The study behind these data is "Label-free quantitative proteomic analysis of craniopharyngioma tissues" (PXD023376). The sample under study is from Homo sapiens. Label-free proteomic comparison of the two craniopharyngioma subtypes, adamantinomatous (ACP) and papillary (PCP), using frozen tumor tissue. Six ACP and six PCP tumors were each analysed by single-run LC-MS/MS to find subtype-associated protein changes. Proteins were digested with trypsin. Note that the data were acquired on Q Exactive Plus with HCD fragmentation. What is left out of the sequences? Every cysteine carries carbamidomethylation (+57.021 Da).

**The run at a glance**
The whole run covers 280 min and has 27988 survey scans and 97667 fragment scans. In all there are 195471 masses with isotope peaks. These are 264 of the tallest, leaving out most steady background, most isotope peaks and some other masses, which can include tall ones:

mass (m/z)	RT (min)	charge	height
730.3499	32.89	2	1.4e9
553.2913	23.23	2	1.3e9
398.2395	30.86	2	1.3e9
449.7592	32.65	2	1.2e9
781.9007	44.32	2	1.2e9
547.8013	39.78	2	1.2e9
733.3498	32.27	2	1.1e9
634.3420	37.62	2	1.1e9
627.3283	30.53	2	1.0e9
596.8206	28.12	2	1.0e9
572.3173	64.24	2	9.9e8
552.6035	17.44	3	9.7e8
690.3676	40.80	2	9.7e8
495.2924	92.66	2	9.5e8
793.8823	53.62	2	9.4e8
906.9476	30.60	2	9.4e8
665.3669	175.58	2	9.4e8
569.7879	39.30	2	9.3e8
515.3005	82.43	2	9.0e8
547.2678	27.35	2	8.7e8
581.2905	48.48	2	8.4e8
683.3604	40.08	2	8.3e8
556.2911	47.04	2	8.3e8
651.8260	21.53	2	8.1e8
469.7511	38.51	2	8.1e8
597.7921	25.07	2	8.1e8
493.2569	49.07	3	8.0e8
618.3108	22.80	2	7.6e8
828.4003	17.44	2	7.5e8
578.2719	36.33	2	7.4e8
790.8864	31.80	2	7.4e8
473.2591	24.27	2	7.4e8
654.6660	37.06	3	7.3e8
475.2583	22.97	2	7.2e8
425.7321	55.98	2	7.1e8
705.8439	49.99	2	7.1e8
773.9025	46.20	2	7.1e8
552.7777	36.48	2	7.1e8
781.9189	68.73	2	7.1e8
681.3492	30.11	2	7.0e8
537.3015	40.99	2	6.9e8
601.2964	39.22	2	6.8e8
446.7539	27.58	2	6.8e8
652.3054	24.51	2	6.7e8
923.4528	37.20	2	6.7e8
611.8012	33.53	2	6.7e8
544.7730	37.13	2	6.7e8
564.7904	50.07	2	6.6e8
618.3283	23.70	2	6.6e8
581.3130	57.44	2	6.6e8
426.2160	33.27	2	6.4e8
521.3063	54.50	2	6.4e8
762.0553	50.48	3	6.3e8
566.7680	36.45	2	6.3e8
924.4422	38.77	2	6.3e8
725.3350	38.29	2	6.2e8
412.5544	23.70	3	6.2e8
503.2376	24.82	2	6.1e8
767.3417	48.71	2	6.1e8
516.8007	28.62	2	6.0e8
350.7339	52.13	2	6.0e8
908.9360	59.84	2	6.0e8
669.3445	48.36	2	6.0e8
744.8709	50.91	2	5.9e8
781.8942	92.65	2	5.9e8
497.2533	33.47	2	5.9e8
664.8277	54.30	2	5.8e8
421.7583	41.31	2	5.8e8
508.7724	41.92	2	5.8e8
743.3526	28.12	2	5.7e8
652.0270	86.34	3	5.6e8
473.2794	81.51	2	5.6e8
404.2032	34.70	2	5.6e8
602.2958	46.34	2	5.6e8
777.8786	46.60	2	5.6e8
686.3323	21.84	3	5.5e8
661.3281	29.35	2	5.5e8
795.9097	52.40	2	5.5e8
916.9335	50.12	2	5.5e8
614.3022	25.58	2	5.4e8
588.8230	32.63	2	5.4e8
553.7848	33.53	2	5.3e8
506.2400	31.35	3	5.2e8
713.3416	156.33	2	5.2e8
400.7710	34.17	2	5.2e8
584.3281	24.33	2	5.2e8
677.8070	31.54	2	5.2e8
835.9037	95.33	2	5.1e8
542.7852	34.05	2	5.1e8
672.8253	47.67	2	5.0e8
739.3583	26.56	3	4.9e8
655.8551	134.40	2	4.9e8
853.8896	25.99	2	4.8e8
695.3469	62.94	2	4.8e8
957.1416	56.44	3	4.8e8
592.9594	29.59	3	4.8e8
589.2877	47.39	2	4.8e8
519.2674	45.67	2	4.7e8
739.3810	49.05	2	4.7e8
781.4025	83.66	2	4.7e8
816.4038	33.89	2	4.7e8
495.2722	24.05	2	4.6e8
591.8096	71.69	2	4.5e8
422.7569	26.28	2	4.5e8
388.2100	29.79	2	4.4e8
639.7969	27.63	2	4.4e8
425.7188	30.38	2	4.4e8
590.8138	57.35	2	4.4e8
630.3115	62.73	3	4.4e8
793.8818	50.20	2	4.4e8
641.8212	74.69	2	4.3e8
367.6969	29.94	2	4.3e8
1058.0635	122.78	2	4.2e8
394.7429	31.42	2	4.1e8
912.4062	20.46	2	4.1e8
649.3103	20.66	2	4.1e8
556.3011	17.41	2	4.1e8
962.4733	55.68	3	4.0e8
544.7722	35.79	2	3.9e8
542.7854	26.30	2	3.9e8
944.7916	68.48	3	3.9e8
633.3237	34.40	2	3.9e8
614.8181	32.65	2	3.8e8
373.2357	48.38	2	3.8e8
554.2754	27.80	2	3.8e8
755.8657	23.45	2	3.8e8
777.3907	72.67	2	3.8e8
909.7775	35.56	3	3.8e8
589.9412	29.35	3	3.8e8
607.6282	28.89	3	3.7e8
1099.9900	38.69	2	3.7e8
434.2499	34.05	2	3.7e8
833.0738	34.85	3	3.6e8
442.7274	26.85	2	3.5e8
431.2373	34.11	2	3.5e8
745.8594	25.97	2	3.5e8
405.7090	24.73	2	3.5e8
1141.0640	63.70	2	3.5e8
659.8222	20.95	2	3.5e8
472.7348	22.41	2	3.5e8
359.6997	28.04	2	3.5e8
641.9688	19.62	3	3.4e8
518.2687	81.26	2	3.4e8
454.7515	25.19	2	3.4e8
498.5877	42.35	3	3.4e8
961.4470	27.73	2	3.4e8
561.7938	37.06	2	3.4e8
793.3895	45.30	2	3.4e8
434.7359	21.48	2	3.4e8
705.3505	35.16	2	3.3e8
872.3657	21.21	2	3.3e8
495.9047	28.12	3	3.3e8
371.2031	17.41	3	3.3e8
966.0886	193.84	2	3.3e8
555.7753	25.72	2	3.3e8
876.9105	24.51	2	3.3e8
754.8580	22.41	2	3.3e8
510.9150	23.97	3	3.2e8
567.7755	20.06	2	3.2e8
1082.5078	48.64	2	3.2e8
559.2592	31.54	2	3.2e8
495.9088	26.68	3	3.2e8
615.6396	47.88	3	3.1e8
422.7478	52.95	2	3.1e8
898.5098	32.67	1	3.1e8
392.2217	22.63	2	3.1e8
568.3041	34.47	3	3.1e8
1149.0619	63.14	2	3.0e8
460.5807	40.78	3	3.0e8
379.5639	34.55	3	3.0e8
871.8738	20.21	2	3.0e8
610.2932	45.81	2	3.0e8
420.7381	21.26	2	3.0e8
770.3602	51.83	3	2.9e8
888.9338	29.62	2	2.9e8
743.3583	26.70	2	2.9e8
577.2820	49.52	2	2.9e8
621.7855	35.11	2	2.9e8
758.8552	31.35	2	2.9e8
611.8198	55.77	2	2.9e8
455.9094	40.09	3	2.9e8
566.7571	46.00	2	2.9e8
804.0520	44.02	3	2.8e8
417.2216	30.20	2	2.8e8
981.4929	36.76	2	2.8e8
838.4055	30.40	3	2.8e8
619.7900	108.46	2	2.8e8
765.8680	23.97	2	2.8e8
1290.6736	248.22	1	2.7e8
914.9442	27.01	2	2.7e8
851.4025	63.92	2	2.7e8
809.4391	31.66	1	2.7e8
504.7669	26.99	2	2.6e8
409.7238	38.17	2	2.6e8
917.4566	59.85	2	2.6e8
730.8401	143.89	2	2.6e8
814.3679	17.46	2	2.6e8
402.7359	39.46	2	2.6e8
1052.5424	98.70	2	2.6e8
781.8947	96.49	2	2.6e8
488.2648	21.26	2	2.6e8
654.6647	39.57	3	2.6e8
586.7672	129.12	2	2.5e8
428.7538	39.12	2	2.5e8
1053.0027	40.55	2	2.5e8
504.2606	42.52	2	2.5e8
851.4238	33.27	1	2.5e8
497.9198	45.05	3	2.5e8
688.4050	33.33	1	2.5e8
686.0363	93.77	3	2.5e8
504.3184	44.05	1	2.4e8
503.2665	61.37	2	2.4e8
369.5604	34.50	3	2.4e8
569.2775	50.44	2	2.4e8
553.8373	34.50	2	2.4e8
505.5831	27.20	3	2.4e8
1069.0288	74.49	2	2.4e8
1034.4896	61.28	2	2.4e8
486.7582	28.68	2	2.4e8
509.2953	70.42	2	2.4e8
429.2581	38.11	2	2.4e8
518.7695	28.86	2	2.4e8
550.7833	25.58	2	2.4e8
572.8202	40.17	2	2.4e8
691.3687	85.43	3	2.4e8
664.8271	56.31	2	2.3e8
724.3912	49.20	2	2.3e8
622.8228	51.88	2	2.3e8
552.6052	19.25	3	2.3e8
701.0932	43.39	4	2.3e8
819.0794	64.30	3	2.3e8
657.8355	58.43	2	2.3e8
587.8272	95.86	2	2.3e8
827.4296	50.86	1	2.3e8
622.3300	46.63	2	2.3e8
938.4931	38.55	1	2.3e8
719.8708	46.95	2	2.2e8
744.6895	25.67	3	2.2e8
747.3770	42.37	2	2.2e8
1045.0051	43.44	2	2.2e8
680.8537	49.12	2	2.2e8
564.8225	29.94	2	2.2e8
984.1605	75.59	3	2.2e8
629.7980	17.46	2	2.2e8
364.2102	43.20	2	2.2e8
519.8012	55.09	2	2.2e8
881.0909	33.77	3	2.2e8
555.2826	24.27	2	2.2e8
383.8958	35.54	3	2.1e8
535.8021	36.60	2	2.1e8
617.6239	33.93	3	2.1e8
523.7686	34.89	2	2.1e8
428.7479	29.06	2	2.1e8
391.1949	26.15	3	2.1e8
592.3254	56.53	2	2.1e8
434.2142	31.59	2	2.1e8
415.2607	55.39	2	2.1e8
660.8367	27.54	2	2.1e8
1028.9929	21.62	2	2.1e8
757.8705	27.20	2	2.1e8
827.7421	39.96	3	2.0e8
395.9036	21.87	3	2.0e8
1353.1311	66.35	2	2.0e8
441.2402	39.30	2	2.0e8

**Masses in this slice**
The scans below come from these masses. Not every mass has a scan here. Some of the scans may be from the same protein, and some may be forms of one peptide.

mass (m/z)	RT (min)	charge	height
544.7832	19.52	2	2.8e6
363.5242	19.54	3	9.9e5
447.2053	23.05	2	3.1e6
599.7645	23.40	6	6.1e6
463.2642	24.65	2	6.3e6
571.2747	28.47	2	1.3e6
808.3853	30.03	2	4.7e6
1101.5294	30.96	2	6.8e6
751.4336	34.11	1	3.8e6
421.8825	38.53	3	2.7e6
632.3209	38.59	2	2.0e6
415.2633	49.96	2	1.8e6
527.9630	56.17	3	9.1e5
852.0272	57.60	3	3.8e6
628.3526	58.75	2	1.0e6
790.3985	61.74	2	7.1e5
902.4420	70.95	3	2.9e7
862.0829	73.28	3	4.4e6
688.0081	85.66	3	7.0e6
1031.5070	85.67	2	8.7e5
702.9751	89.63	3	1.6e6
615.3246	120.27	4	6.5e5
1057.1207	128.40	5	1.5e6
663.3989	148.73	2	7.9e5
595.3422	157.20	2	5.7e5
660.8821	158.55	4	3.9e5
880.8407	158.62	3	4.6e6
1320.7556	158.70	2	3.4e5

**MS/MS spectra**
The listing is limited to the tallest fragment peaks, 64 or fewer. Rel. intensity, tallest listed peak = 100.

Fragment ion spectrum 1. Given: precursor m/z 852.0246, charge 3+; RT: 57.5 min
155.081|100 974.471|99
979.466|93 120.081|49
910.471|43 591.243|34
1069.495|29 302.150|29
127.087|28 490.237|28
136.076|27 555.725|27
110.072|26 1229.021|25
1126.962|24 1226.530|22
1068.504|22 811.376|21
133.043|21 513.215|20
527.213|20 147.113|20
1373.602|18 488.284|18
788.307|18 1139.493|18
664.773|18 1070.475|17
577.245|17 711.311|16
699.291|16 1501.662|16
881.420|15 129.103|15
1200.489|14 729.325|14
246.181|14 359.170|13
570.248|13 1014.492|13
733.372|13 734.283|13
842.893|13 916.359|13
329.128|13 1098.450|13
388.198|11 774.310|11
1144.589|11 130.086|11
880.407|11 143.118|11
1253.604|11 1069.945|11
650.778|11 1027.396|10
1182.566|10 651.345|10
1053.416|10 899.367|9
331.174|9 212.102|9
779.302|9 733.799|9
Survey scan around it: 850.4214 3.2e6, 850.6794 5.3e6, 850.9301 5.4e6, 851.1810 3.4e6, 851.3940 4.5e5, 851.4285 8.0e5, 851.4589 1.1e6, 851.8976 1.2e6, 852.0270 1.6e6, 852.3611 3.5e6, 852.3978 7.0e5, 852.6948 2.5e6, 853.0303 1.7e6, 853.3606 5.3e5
Peak annotations: 147.11 = y1, 246.18 = y2, 488.28 = y4, 651.35 = y5, 811.38 = y6, 979.47 = y8, 490.24 = y8(2+), 1139.49 = y9, 570.25 = y9(2+), 1226.53 = y10, 1373.60 = y11, 1501.66 = y13, 1069.95 = y18(2+), 1098.45 = y19(2+), 1126.96 = y20(2+), 1200.49 = y21(2+), 1229.02 = y22(2+), 155.08 = b2, 302.15 = b3, 359.17 = b4, 916.36 = b9, 1053.42 = b10, 527.21 = b10(2+), 555.73 = b11(2+), 591.24 = b12(2+), 664.77 = b13(2+), 788.31 = b15(2+), 129.10 = y1-H2O, 130.09 = y1-NH3, 699.29 = b14-H2O(2+), 779.30 = b15-H2O(2+), 127.09 = a2, 331.17 = a4, 212.10 = PN internal, 329.13 = CPA internal, 110.07 = imm(H), 120.08 = imm(F), 133.04 = imm(C(cam)), 136.08 = imm(Y)
Proposed peptide: PGFGGPNCEHGAFSCPACYNQVK
How sure: 99%
Alternatives: none found
Source protein: Laminin subunit gamma-2 (LAMC2, Q13753)

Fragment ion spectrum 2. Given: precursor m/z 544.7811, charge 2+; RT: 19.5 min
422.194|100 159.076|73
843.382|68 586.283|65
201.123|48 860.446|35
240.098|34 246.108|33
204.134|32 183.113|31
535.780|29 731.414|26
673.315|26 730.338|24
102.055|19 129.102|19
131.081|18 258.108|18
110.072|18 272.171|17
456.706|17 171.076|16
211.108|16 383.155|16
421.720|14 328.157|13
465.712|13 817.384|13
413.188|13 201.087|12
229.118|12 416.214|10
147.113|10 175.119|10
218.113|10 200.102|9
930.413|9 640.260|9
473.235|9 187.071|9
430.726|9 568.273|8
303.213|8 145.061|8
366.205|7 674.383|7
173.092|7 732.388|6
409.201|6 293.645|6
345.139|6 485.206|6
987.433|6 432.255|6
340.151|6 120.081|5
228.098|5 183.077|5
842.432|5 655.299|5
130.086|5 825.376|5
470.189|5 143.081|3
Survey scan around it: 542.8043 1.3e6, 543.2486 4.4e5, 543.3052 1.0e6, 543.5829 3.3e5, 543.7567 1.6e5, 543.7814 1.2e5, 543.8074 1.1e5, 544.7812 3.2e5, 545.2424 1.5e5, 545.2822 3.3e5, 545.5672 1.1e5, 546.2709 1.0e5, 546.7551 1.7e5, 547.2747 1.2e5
Peak annotations: 147.11 = y1, 303.21 = y2, 432.26 = y3, 674.38 = y5, 366.21 = y6(2+), 860.45 = y7, 430.73 = y7(2+), 229.12 = b2, 129.10 = y1-H2O, 130.09 = y1-NH3, 842.43 = y7-H2O, 421.72 = y7-H2O(2+), 211.11 = b2-H2O, 340.15 = b3-H2O, 102.06 = a1, 201.12 = a2, 535.78 = parent-H2O(2+)
Proposed peptide: EVEGELERK
How sure: 99%
Alternatives: none found
Source protein: Laminin subunit gamma-2 (LAMC2, Q13753)

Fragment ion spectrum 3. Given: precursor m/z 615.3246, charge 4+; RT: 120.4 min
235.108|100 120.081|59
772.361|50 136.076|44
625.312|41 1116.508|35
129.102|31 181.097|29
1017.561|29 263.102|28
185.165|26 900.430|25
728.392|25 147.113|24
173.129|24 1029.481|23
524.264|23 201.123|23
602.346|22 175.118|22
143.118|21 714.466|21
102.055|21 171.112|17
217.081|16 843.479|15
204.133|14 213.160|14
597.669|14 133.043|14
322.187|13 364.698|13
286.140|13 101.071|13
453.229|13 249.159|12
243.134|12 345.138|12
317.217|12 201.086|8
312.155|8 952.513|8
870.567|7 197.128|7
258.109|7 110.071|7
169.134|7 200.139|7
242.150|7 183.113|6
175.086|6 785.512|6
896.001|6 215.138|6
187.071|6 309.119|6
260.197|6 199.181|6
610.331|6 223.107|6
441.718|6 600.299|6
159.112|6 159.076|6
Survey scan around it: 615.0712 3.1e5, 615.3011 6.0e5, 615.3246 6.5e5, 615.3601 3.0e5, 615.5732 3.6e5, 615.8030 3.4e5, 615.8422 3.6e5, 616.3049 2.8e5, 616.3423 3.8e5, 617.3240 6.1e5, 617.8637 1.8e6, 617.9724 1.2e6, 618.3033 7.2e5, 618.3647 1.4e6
Peak annotations: nothing assigned
Proposed peptide: none found

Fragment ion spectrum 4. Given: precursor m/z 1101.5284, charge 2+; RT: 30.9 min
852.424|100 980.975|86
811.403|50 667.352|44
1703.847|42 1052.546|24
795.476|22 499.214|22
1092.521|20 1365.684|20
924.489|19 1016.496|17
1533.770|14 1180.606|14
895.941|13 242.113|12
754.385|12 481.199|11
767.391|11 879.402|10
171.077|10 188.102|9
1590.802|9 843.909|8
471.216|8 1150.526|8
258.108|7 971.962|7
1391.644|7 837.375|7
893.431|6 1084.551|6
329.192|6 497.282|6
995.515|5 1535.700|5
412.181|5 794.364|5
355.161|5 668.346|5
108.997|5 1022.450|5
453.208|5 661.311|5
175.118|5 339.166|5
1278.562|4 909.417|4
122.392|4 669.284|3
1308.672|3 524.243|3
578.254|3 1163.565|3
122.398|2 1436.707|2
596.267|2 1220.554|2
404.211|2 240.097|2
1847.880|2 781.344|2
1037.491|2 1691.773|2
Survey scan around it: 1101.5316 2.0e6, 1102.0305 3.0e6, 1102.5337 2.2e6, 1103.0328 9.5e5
Peak annotations: 175.12 = y1, 1533.77 = y13, 767.39 = y13(2+), 895.94 = y15(2+), 1847.88 = y16, 1037.49 = y18(2+), 258.11 = b2, 355.16 = b3, 412.18 = b4, 669.28 = b6, 1163.57 = b11, 1022.45 = y8-NH3, 1150.53 = y9-NH3, 240.10 = b2-H2O, 1092.52 = parent-H2O(2+)
Proposed peptide: QEPGQQ[Deamidated]GIVPQLCEDLFSR
How sure: 20%
Alternatives: QEPGQ[Deamidated]QGIVPQLCEDLFSR, probability 5%
Source protein: Kinesin-like protein KIF1C (KIF1C, O43896), if the peptide is right

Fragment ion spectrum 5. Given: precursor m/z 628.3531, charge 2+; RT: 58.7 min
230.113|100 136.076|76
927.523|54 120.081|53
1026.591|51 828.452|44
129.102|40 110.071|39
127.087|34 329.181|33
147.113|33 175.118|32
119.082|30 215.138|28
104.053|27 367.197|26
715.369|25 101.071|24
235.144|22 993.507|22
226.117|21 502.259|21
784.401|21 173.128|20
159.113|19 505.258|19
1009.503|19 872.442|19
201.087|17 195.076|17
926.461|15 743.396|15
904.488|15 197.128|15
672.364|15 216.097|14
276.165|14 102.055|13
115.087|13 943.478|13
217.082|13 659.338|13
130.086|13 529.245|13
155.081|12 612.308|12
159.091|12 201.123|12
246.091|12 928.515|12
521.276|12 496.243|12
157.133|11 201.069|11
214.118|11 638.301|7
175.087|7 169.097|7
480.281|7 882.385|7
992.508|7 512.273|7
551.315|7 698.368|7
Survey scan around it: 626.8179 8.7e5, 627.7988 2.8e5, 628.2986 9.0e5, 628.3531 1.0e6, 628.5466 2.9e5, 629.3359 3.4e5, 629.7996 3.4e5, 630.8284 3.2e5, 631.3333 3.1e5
Peak annotations: 175.12 = y1, 276.17 = y2, 502.26 = y4, 715.37 = y6, 828.45 = y7, 927.52 = y8, 1026.59 = y9, 230.11 = b2, 329.18 = b3, 101.07 = imm(Q), 102.06 = imm(E)
Proposed peptide: TQVVLNVPETR
How sure: 99%
Alternatives: none found
Source protein: Mitochondrial-processing peptidase subunit beta (PMPCB, O75439)

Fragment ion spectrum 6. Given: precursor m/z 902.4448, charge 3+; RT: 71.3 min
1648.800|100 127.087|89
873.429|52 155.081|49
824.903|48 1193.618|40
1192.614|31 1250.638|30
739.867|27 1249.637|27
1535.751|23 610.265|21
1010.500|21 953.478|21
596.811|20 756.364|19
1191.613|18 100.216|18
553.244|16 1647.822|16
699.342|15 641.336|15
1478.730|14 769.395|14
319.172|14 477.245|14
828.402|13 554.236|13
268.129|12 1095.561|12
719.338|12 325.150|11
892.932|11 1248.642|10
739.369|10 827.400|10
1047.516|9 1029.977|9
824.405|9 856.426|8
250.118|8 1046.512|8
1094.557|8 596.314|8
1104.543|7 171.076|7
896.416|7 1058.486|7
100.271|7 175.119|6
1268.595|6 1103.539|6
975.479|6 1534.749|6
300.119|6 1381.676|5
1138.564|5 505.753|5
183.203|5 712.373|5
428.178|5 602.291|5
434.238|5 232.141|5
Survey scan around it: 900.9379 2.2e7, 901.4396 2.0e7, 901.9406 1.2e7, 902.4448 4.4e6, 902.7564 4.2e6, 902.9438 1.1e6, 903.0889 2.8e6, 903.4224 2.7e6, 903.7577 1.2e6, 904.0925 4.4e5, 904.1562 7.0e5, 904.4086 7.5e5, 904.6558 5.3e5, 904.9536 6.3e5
Peak annotations: 175.12 = y1, 232.14 = y2, 319.17 = y3, 856.43 = y9, 953.48 = y10, 477.25 = y10(2+), 739.87 = y15(2+), 602.29 = b6, 127.09 = b3-H2O(2+), 1534.75 = b15-NH3, 1535.75 = b15-NH3 13C
Proposed peptide: AKAAEMVPDLP[Oxidation]SPPMEAPAPASNPSGR with an M+1 precursor
How sure: 15%
Alternatives: AKAAEMVPDLPSPPM[Oxidation]EAPAPASNPSGR with an M+1 precursor, probability 10%; AKAAEMVPDLPSP[Oxidation]PMEAPAPASNPSGR with an M+1 precursor, probability 5%; AKAAEMVP[Oxidation]DLPSPPMEAPAPASNPSGR with an M+1 precursor, probability 5%
Source protein: TOM1-like protein 2 (TOM1L2, Q6ZVM7), if the peptide is right

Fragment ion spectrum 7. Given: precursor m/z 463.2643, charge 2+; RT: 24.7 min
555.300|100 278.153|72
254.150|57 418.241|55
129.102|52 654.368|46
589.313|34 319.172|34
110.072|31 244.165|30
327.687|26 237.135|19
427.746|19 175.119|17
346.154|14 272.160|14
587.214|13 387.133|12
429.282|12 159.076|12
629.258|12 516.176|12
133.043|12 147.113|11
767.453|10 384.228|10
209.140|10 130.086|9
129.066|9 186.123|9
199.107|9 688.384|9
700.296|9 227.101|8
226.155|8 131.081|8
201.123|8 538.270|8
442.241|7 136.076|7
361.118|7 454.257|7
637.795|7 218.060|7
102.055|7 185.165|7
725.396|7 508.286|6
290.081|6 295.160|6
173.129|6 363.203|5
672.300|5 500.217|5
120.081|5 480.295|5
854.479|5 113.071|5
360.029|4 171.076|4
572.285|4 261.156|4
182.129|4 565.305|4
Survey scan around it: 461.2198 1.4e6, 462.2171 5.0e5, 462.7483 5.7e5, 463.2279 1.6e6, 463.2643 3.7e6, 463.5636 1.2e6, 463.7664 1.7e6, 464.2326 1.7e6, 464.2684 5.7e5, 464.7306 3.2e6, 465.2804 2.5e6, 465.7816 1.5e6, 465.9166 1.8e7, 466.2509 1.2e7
Peak annotations: 175.12 = y1, 319.17 = y3, 418.24 = y4, 555.30 = y5, 278.15 = y5(2+), 654.37 = y6, 327.69 = y6(2+), 767.45 = y7, 384.23 = y7(2+), 854.48 = y8, 427.75 = y8(2+), 159.08 = b2, 272.16 = b3, 508.29 = b5, 538.27 = y5-NH3, 254.15 = b3-H2O, 131.08 = a2, 244.17 = a3, 480.30 = a5, 454.26 = parent-H2O(2+), 173.13 = SL-CO internal, 201.12 = SL internal, 209.14 = VH-CO internal, 237.14 = VH internal, 110.07 = imm(H)
Proposed peptide: ASLVHVGSR
How sure: 99%
Alternatives: none found
Source protein: von Willebrand factor A domain-containing protein 1 (VWA1, Q6PCB0)

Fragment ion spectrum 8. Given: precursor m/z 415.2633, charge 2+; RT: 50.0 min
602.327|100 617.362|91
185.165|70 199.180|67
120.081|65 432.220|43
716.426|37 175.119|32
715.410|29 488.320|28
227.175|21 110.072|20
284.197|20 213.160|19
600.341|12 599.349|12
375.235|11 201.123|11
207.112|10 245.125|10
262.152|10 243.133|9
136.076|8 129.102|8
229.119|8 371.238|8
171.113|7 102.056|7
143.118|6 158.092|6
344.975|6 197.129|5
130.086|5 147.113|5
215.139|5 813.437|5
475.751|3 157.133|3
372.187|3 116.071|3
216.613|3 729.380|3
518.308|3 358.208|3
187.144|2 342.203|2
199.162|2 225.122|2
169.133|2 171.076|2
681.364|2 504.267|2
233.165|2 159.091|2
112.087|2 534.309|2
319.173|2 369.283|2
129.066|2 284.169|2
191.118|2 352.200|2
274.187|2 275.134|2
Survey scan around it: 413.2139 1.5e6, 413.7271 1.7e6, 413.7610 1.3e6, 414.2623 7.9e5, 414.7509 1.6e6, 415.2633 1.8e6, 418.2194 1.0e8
Peak annotations: 175.12 = y1, 262.15 = y2, 375.24 = y3, 488.32 = y4, 617.36 = y5, 716.43 = y6, 213.16 = b2, 342.20 = b3, 158.09 = y1-NH3, 245.13 = y2-NH3, 358.21 = y3-NH3, 599.35 = y5-H2O, 600.34 = y5-NH3, 185.17 = a2, 102.06 = imm(E), 112.09 = imm(R-NH3)
Proposed peptide: IVELISR
How sure: 85%
Alternatives: none found
Source protein: TOM1-like protein 2 (TOM1L2, Q6ZVM7) (or a close relative)

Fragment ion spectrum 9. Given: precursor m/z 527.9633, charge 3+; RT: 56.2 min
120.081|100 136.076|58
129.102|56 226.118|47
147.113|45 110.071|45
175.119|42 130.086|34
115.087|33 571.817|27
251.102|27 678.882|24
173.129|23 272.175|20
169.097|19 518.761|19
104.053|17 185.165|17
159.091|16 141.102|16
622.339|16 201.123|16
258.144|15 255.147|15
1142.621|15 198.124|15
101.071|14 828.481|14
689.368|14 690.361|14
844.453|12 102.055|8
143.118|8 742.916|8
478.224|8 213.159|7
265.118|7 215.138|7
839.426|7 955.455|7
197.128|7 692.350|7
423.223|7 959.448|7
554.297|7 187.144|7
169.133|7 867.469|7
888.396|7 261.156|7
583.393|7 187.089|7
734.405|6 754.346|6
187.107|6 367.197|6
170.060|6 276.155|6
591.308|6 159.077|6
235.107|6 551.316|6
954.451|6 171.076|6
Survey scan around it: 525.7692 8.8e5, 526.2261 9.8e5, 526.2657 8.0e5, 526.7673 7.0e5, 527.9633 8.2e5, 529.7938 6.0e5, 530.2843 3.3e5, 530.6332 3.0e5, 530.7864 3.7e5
Peak annotations: 147.11 = y1, 276.16 = y2, 423.22 = y3, 1142.62 = y10, 571.82 = y10(2+), 622.34 = y11(2+), 678.88 = y12(2+), 742.92 = y13(2+), 226.12 = b2, 129.10 = y1-H2O, 130.09 = y1-NH3, 258.14 = y2-H2O, 734.41 = y13-NH3(2+), 591.31 = b6-NH3, 198.12 = a2, 101.07 = imm(Q), 102.06 = imm(E), 120.08 = imm(F)
Proposed peptide: PQLTPARPQGLFEK
How sure: 99%
Alternatives: none found
Source protein: Protein FAM83H (FAM83H, Q6ZRV2)

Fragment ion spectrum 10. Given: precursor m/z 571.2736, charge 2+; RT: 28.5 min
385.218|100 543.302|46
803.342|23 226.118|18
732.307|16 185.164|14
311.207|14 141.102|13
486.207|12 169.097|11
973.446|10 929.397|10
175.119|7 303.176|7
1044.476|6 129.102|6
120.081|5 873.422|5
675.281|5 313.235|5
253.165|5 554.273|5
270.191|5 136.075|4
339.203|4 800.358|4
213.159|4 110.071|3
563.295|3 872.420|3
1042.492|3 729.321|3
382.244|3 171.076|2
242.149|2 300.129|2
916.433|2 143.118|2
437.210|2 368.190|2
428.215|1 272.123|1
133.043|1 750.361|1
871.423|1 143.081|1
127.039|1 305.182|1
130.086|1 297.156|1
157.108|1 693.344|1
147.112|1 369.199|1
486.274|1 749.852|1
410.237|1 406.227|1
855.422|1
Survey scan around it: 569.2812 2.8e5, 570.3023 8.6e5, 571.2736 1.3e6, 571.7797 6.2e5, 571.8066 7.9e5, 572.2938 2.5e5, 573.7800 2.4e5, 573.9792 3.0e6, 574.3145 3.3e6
Peak annotations: 175.12 = y1, 303.18 = y3, 675.28 = y6, 732.31 = y7, 803.34 = y8, 916.43 = y9, 973.45 = y10, 1044.48 = y11, 169.10 = b2, 226.12 = b3, 339.20 = b4, 410.24 = b5, 157.11 = y1-H2O, 141.10 = a2, 311.21 = a4, 382.24 = a5, 242.15 = AGI internal, 133.04 = imm(C(cam))
Proposed peptide: PAGIAGPCDAGR
How sure: 99%
Alternatives: none found
Source protein: Laminin subunit gamma-2 (LAMC2, Q13753)

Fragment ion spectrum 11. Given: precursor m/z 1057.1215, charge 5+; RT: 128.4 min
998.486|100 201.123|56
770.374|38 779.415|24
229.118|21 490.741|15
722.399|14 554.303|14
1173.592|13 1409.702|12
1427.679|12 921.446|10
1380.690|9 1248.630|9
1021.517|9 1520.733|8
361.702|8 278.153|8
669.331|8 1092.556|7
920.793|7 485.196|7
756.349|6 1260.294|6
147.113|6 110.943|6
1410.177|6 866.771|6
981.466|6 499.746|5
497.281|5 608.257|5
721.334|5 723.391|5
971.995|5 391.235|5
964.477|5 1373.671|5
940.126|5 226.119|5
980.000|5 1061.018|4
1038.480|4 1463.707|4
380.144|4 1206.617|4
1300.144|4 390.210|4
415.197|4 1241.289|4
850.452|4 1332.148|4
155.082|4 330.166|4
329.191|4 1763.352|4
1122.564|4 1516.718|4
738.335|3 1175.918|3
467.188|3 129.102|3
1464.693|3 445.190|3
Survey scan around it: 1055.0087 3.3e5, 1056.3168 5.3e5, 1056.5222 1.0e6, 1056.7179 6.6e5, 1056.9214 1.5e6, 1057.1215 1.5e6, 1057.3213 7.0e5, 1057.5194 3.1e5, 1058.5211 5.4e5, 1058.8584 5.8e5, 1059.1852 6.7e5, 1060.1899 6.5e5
Peak annotations: nothing assigned
Proposed peptide: no reliable match

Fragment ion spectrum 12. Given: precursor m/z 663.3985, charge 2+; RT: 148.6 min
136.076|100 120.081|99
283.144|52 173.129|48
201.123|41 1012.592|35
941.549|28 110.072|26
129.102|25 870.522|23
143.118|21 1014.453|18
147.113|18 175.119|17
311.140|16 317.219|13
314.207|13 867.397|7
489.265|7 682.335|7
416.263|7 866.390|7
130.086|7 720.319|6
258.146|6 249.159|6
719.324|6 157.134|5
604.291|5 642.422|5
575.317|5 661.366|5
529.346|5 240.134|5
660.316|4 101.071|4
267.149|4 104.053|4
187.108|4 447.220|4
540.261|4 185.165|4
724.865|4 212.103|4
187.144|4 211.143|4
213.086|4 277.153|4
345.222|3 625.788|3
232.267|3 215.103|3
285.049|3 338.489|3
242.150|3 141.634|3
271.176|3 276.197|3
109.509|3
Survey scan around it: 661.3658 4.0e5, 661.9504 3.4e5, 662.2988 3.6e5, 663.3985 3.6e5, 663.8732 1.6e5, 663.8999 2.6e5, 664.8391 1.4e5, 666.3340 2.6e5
Peak annotations: 175.12 = y1, 345.22 = y3, 416.26 = y4, 529.35 = y5, 642.42 = y6, 870.52 = y8, 941.55 = y9, 1012.59 = y10, 201.12 = b2, 314.21 = b3, 271.18 = y2-NH3, 173.13 = a2, 242.15 = LAG internal
Proposed peptide: SLLAANNLLAGLR
How sure: 99%
Alternatives: none found
Source protein: Glyoxylate reductase/hydroxypyruvate reductase (GRHPR, Q9UBQ7)

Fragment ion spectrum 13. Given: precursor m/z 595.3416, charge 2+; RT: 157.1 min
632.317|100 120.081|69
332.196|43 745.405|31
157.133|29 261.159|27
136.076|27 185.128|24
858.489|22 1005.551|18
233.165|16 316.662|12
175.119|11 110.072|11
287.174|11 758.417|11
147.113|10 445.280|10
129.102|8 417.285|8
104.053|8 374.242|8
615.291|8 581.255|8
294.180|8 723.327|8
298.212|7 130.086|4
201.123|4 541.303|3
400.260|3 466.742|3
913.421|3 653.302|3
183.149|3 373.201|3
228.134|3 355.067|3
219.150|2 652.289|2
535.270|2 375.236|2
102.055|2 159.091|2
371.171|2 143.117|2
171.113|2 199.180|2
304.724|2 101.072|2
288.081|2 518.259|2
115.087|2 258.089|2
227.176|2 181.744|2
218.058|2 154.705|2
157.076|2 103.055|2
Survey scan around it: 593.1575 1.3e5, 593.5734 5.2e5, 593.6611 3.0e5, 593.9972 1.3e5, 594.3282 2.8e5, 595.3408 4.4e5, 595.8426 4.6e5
Peak annotations: 175.12 = y1, 375.24 = y3, 535.27 = y4, 632.32 = y5, 316.66 = y5(2+), 745.41 = y6, 373.20 = y6(2+), 858.49 = y7, 1005.55 = y8, 185.13 = b2, 332.20 = b3, 445.28 = b4, 615.29 = y5-NH3, 157.13 = a2, 417.29 = a4, 199.18 = LL-CO internal, 201.12 = IS internal, 227.18 = LL internal, 233.17 = LF-CO internal, 258.09 = PC internal, 261.16 = LF internal, 371.17 = LPC internal, 374.24 = LFL internal, 120.08 = imm(F)
Proposed peptide: ALFLLPCISR
How sure: 99%
Alternatives: none found
Source protein: Metalloreductase STEAP3 (STEAP3, Q658P3)

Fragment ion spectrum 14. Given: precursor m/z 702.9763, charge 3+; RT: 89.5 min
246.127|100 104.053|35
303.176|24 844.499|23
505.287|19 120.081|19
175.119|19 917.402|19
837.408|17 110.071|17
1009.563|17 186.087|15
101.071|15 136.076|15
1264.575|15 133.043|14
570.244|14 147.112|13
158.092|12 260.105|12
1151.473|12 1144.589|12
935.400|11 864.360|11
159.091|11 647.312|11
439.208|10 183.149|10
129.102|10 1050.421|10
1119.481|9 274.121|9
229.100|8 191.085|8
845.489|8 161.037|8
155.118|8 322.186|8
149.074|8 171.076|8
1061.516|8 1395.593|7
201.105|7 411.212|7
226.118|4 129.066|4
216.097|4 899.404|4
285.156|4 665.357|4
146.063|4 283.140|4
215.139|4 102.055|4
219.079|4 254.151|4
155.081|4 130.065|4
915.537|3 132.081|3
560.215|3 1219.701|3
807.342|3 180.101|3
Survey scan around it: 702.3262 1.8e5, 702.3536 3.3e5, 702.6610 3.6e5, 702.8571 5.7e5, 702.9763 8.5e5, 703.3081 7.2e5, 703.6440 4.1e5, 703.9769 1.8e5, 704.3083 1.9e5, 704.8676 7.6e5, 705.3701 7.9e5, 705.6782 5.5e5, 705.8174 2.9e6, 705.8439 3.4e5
Peak annotations: 175.12 = y1, 303.18 = y2, 647.31 = y5, 807.34 = y6, 864.36 = y7, 935.40 = y8, 1050.42 = y9, 1151.47 = y10, 1264.58 = y11, 1395.59 = y12, 917.40 = y16(2+), 274.12 = b2, 158.09 = y1-NH3, 133.04 = a1, 246.13 = a2, 129.07 = AG internal, 155.08 = PG internal, 215.14 = LT internal, 439.21 = PGFH internal, 570.24 = PGFHM internal, 101.07 = imm(Q), 104.05 = imm(M), 110.07 = imm(H), 120.08 = imm(F)
Proposed peptide: CLPGFHMLTDAGCTQDQR
How sure: 99%
Alternatives: none found
Source protein: Laminin subunit gamma-2 (LAMC2, Q13753)

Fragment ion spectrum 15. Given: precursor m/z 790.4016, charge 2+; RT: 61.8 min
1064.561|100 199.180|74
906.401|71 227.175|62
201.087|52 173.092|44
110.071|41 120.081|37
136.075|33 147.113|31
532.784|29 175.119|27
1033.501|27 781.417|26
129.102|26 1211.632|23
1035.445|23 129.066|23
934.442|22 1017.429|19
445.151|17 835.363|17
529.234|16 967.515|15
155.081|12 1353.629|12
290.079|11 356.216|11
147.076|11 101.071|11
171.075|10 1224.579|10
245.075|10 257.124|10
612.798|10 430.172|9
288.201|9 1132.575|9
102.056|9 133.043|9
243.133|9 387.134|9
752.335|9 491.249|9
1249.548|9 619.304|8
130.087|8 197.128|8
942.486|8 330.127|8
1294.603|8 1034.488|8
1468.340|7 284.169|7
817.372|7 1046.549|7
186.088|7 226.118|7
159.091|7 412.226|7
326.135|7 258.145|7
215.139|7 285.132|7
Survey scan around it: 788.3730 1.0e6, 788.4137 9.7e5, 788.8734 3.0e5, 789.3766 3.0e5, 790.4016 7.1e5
Peak annotations: 147.11 = y1, 284.17 = y2, 412.23 = y3, 781.42 = y6, 967.52 = y7, 1064.56 = y8, 532.78 = y8(2+), 1224.58 = y9, 612.80 = y9(2+), 1353.63 = y10, 227.18 = b2, 356.22 = b3, 129.10 = y1-H2O, 130.09 = y1-NH3, 199.18 = a2, 387.13 = ECP internal, 101.07 = imm(Q), 102.06 = imm(E), 110.07 = imm(H), 133.04 = imm(C(cam)), 159.09 = imm(W)
Proposed peptide: LLECPWLQQQHK
How sure: 90%
Alternatives: none found
Source protein: Inositol 1,4,5-trisphosphate-gated calcium channel ITPR3 (ITPR3, Q14573)

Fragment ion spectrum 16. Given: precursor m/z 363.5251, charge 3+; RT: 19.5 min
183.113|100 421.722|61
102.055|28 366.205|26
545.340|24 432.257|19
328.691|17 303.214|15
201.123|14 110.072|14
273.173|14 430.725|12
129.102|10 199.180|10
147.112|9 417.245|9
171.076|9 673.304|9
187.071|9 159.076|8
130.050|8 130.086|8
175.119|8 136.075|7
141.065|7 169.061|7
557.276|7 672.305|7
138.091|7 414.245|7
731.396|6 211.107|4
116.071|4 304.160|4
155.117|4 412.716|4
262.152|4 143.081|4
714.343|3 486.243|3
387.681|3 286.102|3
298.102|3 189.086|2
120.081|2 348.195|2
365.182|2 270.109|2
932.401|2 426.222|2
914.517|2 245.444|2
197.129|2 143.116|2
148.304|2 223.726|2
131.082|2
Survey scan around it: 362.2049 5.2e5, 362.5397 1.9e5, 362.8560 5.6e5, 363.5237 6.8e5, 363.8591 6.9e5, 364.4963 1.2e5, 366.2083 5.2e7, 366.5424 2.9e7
The same neutral mass as scan 2, in a different charge state and at about the same time. The peaks in common include that scan's y1, y2, y3, y6(2+) and y7(2+).
Peak annotations: 147.11 = y1, 303.21 = y2, 432.26 = y3, 545.34 = y4, 273.17 = y4(2+), 731.40 = y6, 366.21 = y6(2+), 430.73 = y7(2+), 129.10 = y1-H2O, 130.09 = y1-NH3, 414.25 = y3-H2O, 328.69 = y5-H2O(2+), 421.72 = y7-H2O(2+), 211.11 = b2-H2O, 102.06 = a1, 201.12 = a2, 159.08 = EG-CO internal, 169.06 = EG-H2O internal, 187.07 = EG internal
Proposed peptide: EVEGELERK
How sure: 99%
Alternatives: none found
Source protein: Laminin subunit gamma-2 (LAMC2, Q13753)

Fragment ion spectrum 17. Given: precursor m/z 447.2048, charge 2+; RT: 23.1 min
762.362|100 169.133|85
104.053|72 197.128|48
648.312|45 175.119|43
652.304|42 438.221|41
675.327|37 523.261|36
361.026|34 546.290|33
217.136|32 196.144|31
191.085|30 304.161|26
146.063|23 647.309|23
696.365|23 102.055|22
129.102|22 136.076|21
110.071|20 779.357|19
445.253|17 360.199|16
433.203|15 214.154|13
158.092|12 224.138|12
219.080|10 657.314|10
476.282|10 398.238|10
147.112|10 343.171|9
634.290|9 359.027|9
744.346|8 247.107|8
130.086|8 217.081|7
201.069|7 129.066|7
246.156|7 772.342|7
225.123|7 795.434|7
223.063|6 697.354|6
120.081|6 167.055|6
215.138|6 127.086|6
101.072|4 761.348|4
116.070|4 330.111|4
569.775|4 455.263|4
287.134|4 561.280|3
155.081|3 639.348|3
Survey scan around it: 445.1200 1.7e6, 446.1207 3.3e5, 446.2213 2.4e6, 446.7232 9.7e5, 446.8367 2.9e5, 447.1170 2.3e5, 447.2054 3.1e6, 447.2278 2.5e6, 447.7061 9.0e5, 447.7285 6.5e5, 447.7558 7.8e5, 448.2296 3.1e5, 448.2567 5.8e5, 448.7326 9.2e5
Peak annotations: 175.12 = y1, 304.16 = y2, 433.20 = y3, 546.29 = y4, 675.33 = y5, 762.36 = y6, 219.08 = b2, 158.09 = y1-NH3, 287.13 = y2-NH3, 657.31 = y5-H2O, 744.35 = y6-H2O, 201.07 = b2-H2O, 330.11 = b3-H2O, 191.09 = a2, 102.06 = imm(E), 104.05 = imm(M)
Proposed peptide: MSELEER
How sure: 99%
Alternatives: none found
Source protein: Laminin subunit gamma-2 (LAMC2, Q13753)

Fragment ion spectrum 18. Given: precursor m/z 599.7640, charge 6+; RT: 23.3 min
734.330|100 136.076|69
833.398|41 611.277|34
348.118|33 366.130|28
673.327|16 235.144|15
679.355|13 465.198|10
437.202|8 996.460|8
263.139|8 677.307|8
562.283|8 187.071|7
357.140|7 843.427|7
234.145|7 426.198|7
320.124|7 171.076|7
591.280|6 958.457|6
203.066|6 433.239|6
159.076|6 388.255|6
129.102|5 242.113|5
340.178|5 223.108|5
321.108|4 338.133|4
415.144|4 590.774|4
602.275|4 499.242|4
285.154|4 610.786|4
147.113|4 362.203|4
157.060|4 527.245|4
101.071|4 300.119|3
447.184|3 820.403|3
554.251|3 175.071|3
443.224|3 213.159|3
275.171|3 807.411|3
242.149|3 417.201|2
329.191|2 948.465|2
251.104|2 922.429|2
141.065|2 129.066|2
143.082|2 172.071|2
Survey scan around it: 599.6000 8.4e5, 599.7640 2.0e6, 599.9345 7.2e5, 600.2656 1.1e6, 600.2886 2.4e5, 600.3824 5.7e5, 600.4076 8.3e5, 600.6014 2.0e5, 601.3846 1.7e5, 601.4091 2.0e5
Peak annotations: 147.11 = y1, 275.17 = y2, 362.20 = y3, 426.20 = y7(2+), 143.08 = b2, 611.28 = b11(2+), 527.25 = b14(3+), 129.10 = y1-H2O, 602.28 = b11-H2O(2+), 101.07 = imm(Q)
Proposed peptide: AAQM[Oxidation]FPSESKQKDDEENSWDSESPCETVSQK with an M+3 precursor
How sure: 20%
Alternatives: AAQMFP[Oxidation]SESKQKDDEENSWDSESPCETVSQK with an M+3 precursor, probability 5%; AAQMFPSESKQKDDEENSWDSESP[Oxidation]CETVSQK with an M+3 precursor, probability 5%
Source protein: Ankyrin repeat domain-containing protein 30B (ANKRD30B, Q9BXX2), if the peptide is right

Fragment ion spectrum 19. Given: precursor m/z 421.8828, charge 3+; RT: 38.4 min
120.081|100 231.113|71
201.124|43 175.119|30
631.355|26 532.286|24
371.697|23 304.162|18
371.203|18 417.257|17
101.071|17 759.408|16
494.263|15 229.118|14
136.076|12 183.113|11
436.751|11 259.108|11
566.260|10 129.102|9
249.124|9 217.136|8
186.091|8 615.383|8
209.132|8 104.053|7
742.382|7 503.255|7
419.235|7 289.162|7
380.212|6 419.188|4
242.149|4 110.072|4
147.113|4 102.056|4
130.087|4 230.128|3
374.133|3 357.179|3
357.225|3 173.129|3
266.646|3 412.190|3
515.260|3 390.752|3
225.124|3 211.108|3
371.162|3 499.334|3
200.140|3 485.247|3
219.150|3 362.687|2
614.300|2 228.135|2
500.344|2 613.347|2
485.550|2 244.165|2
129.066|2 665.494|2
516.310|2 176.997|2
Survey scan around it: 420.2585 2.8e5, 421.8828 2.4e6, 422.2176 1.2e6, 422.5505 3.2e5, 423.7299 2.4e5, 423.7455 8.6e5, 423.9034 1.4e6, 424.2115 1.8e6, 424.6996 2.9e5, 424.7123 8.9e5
Peak annotations: 147.11 = y1, 417.26 = y3, 209.13 = y3(2+), 532.29 = y4, 266.65 = y4(2+), 631.36 = y5, 759.41 = y6, 380.21 = y6(2+), 436.75 = y7(2+), 494.26 = y8(2+), 129.10 = y1-H2O, 130.09 = y1-NH3, 515.26 = y4-NH3, 613.35 = y5-H2O, 742.38 = y6-NH3, 371.20 = y6-H2O(2+), 371.70 = y6-NH3(2+), 259.11 = b2-H2O, 374.13 = b3-H2O, 102.06 = a1, 249.12 = a2, 200.14 = QV-CO internal, 201.12 = DL-CO internal, 228.14 = QV internal, 229.12 = DL internal, 242.15 = LQ internal, 357.18 = DLQ internal, 485.25 = VDNR internal, 101.07 = imm(Q), 120.08 = imm(F)
Proposed peptide: EFDLQVDNRK
How sure: 99%
Alternatives: none found
Source protein: Laminin subunit gamma-2 (LAMC2, Q13753)

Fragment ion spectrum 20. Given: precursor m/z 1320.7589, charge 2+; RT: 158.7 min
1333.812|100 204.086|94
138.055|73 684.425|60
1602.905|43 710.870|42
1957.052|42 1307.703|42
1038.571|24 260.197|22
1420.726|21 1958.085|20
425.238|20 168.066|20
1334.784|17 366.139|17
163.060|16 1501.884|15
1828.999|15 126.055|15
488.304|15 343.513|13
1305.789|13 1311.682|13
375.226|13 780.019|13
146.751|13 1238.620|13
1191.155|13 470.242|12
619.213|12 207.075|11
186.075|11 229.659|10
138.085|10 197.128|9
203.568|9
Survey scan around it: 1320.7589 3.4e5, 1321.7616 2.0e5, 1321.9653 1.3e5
Peak annotations: 260.20 = y2, 375.23 = y3, 488.30 = y4, 684.43 = y6, 1038.57 = y9, 1307.70 = y12, 1333.81 = b14, 1501.88 = b16, 1602.91 = b17, 1829.00 = b19, 1957.05 = b20, 1191.16 = b24(2+), 1305.79 = a14, 197.13 = VP internal, 425.24 = PVLD internal
Proposed peptide: GVAGALRPLVQATVPATPEQPVLDLK
How sure: 90%
Alternatives: none found
Source protein: Cytochrome b-c1 complex subunit Rieske, mitochondrial (UQCRFS1, P47985) (or a close relative)

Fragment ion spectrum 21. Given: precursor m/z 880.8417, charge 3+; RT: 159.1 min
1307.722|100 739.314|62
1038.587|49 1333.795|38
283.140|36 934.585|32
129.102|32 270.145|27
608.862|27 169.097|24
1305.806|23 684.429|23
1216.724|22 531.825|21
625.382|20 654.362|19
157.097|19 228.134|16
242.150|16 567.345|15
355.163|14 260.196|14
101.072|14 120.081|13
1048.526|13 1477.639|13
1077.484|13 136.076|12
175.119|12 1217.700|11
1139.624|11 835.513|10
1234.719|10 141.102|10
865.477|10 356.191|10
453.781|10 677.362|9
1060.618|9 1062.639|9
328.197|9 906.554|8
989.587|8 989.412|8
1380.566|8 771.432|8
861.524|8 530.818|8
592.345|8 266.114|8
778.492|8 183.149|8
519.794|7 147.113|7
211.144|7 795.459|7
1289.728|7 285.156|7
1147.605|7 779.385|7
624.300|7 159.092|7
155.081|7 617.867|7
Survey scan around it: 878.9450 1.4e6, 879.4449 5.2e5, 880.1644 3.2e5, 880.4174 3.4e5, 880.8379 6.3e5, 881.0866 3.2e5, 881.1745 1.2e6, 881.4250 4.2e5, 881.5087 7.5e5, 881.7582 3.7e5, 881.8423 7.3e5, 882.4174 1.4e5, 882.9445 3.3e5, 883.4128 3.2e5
Same neutral mass as scan 20, in a different charge state and at about the same time. The peaks in common include that scan's b14, y2, y6, y9 and y12.
Peak annotations: 147.11 = y1, 260.20 = y2, 684.43 = y6, 1038.59 = y9, 519.79 = y9(2+), 1139.62 = y10, 1307.72 = y12, 654.36 = y12(2+), 157.10 = b2, 228.13 = b3, 285.16 = b4, 356.19 = b5, 625.38 = b7, 835.51 = b9, 934.59 = b10, 1062.64 = b11, 531.83 = b11(2+), 567.35 = b12(2+), 1234.72 = b13, 617.87 = b13(2+), 1333.80 = b14, 795.46 = y7-NH3, 1216.72 = b13-H2O, 1217.70 = b13-NH3, 608.86 = b13-H2O(2+), 129.10 = a2, 328.20 = a5, 1305.81 = a14, 141.10 = PA-CO internal, 169.10 = PA internal, 183.15 = PL-CO internal, 211.14 = PL internal, 242.15 = GAL internal, 270.15 = PAT internal, 355.16 = PEQ internal, 624.30 = PATPEQ internal, 101.07 = imm(Q)
Proposed peptide: GVAGALRPLVQATVPATPEQPVLDLK
How sure: 99%
Alternatives: none found
Source protein: Cytochrome b-c1 complex subunit Rieske, mitochondrial (UQCRFS1, P47985) (or a close relative)

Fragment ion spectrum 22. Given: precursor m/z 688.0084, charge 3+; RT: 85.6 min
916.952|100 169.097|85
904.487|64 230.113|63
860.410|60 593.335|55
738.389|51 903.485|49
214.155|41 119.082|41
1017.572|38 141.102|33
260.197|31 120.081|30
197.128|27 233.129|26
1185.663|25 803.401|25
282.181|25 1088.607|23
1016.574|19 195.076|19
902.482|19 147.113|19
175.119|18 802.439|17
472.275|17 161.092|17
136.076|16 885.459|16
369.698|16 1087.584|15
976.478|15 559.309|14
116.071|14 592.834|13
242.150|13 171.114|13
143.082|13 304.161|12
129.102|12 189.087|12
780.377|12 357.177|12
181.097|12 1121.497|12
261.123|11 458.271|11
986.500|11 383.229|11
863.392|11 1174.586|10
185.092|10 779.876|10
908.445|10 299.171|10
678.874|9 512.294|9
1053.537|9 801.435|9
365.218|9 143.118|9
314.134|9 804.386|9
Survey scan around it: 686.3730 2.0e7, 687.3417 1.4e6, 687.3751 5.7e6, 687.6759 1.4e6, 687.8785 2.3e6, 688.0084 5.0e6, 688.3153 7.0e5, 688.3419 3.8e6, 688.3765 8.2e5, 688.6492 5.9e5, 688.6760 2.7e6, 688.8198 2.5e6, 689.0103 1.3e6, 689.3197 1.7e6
Peak annotations: 175.12 = y1, 304.16 = y2, 1121.50 = y9, 860.41 = y14(2+), 916.95 = y15(2+), 230.11 = b2, 908.45 = y15-NH3(2+)
Proposed peptide: TQINSQLRPMMSELEER
How sure: 90%
Alternatives: none found
Source protein: Laminin subunit gamma-2 (LAMC2, Q13753)

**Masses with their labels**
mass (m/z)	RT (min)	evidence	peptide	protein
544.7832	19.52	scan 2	EVEGELERK	LAMC2
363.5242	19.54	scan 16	EVEGELERK	LAMC2
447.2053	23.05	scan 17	MSELEER	LAMC2
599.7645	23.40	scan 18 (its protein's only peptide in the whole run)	AAQM[Oxidation]FPSESKQKDDEENSWDSESPCETVSQK with an M+3 precursor (only a guess)	ANKRD30B, if the peptide is right (rests on one peptide)
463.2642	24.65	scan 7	ASLVHVGSR	VWA1
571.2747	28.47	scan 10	PAGIAGPCDAGR	LAMC2
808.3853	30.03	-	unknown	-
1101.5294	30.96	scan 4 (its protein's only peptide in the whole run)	QEPGQQ[Deamidated]GIVPQLCEDLFSR (only a guess)	KIF1C, if the peptide is right (rests on one peptide)
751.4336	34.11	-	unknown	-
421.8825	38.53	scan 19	EFDLQVDNRK	LAMC2
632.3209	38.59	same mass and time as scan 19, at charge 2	EFDLQVDNRK	LAMC2
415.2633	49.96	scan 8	IVELISR	TOM1L2 (or a close relative)
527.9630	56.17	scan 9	PQLTPARPQGLFEK	FAM83H
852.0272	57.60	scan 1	PGFGGPNCEHGAFSCPACYNQVK	LAMC2
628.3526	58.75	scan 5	TQVVLNVPETR	PMPCB
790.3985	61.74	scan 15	LLECPWLQQQHK	ITPR3
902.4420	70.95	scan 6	AKAAEMVPDLP[Oxidation]SPPMEAPAPASNPSGR with an M+1 precursor (only a guess)	TOM1L2, if the peptide is right
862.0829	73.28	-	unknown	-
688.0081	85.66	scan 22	TQINSQLRPMMSELEER	LAMC2
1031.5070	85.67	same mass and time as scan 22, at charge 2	TQINSQLRPMMSELEER	LAMC2
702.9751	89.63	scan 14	CLPGFHMLTDAGCTQDQR	LAMC2
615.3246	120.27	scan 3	unknown	-
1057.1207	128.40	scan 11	unknown	-
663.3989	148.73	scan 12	SLLAANNLLAGLR	GRHPR
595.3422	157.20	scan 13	ALFLLPCISR	STEAP3
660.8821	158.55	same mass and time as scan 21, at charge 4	GVAGALRPLVQATVPATPEQPVLDLK	UQCRFS1 (or a close relative)
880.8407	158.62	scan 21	GVAGALRPLVQATVPATPEQPVLDLK	UQCRFS1 (or a close relative)
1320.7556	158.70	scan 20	GVAGALRPLVQATVPATPEQPVLDLK	UQCRFS1 (or a close relative)

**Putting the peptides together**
- Scans 1, 2, 10, 14, 16, 17, 19 and 22: 7 peptides of Laminin subunit gamma-2 (LAMC2, Q13753). These scans cover residues 116-133, 143-154, 595-617, 957-966, 1055-1063 and 1132-1148 of its 1193 residues.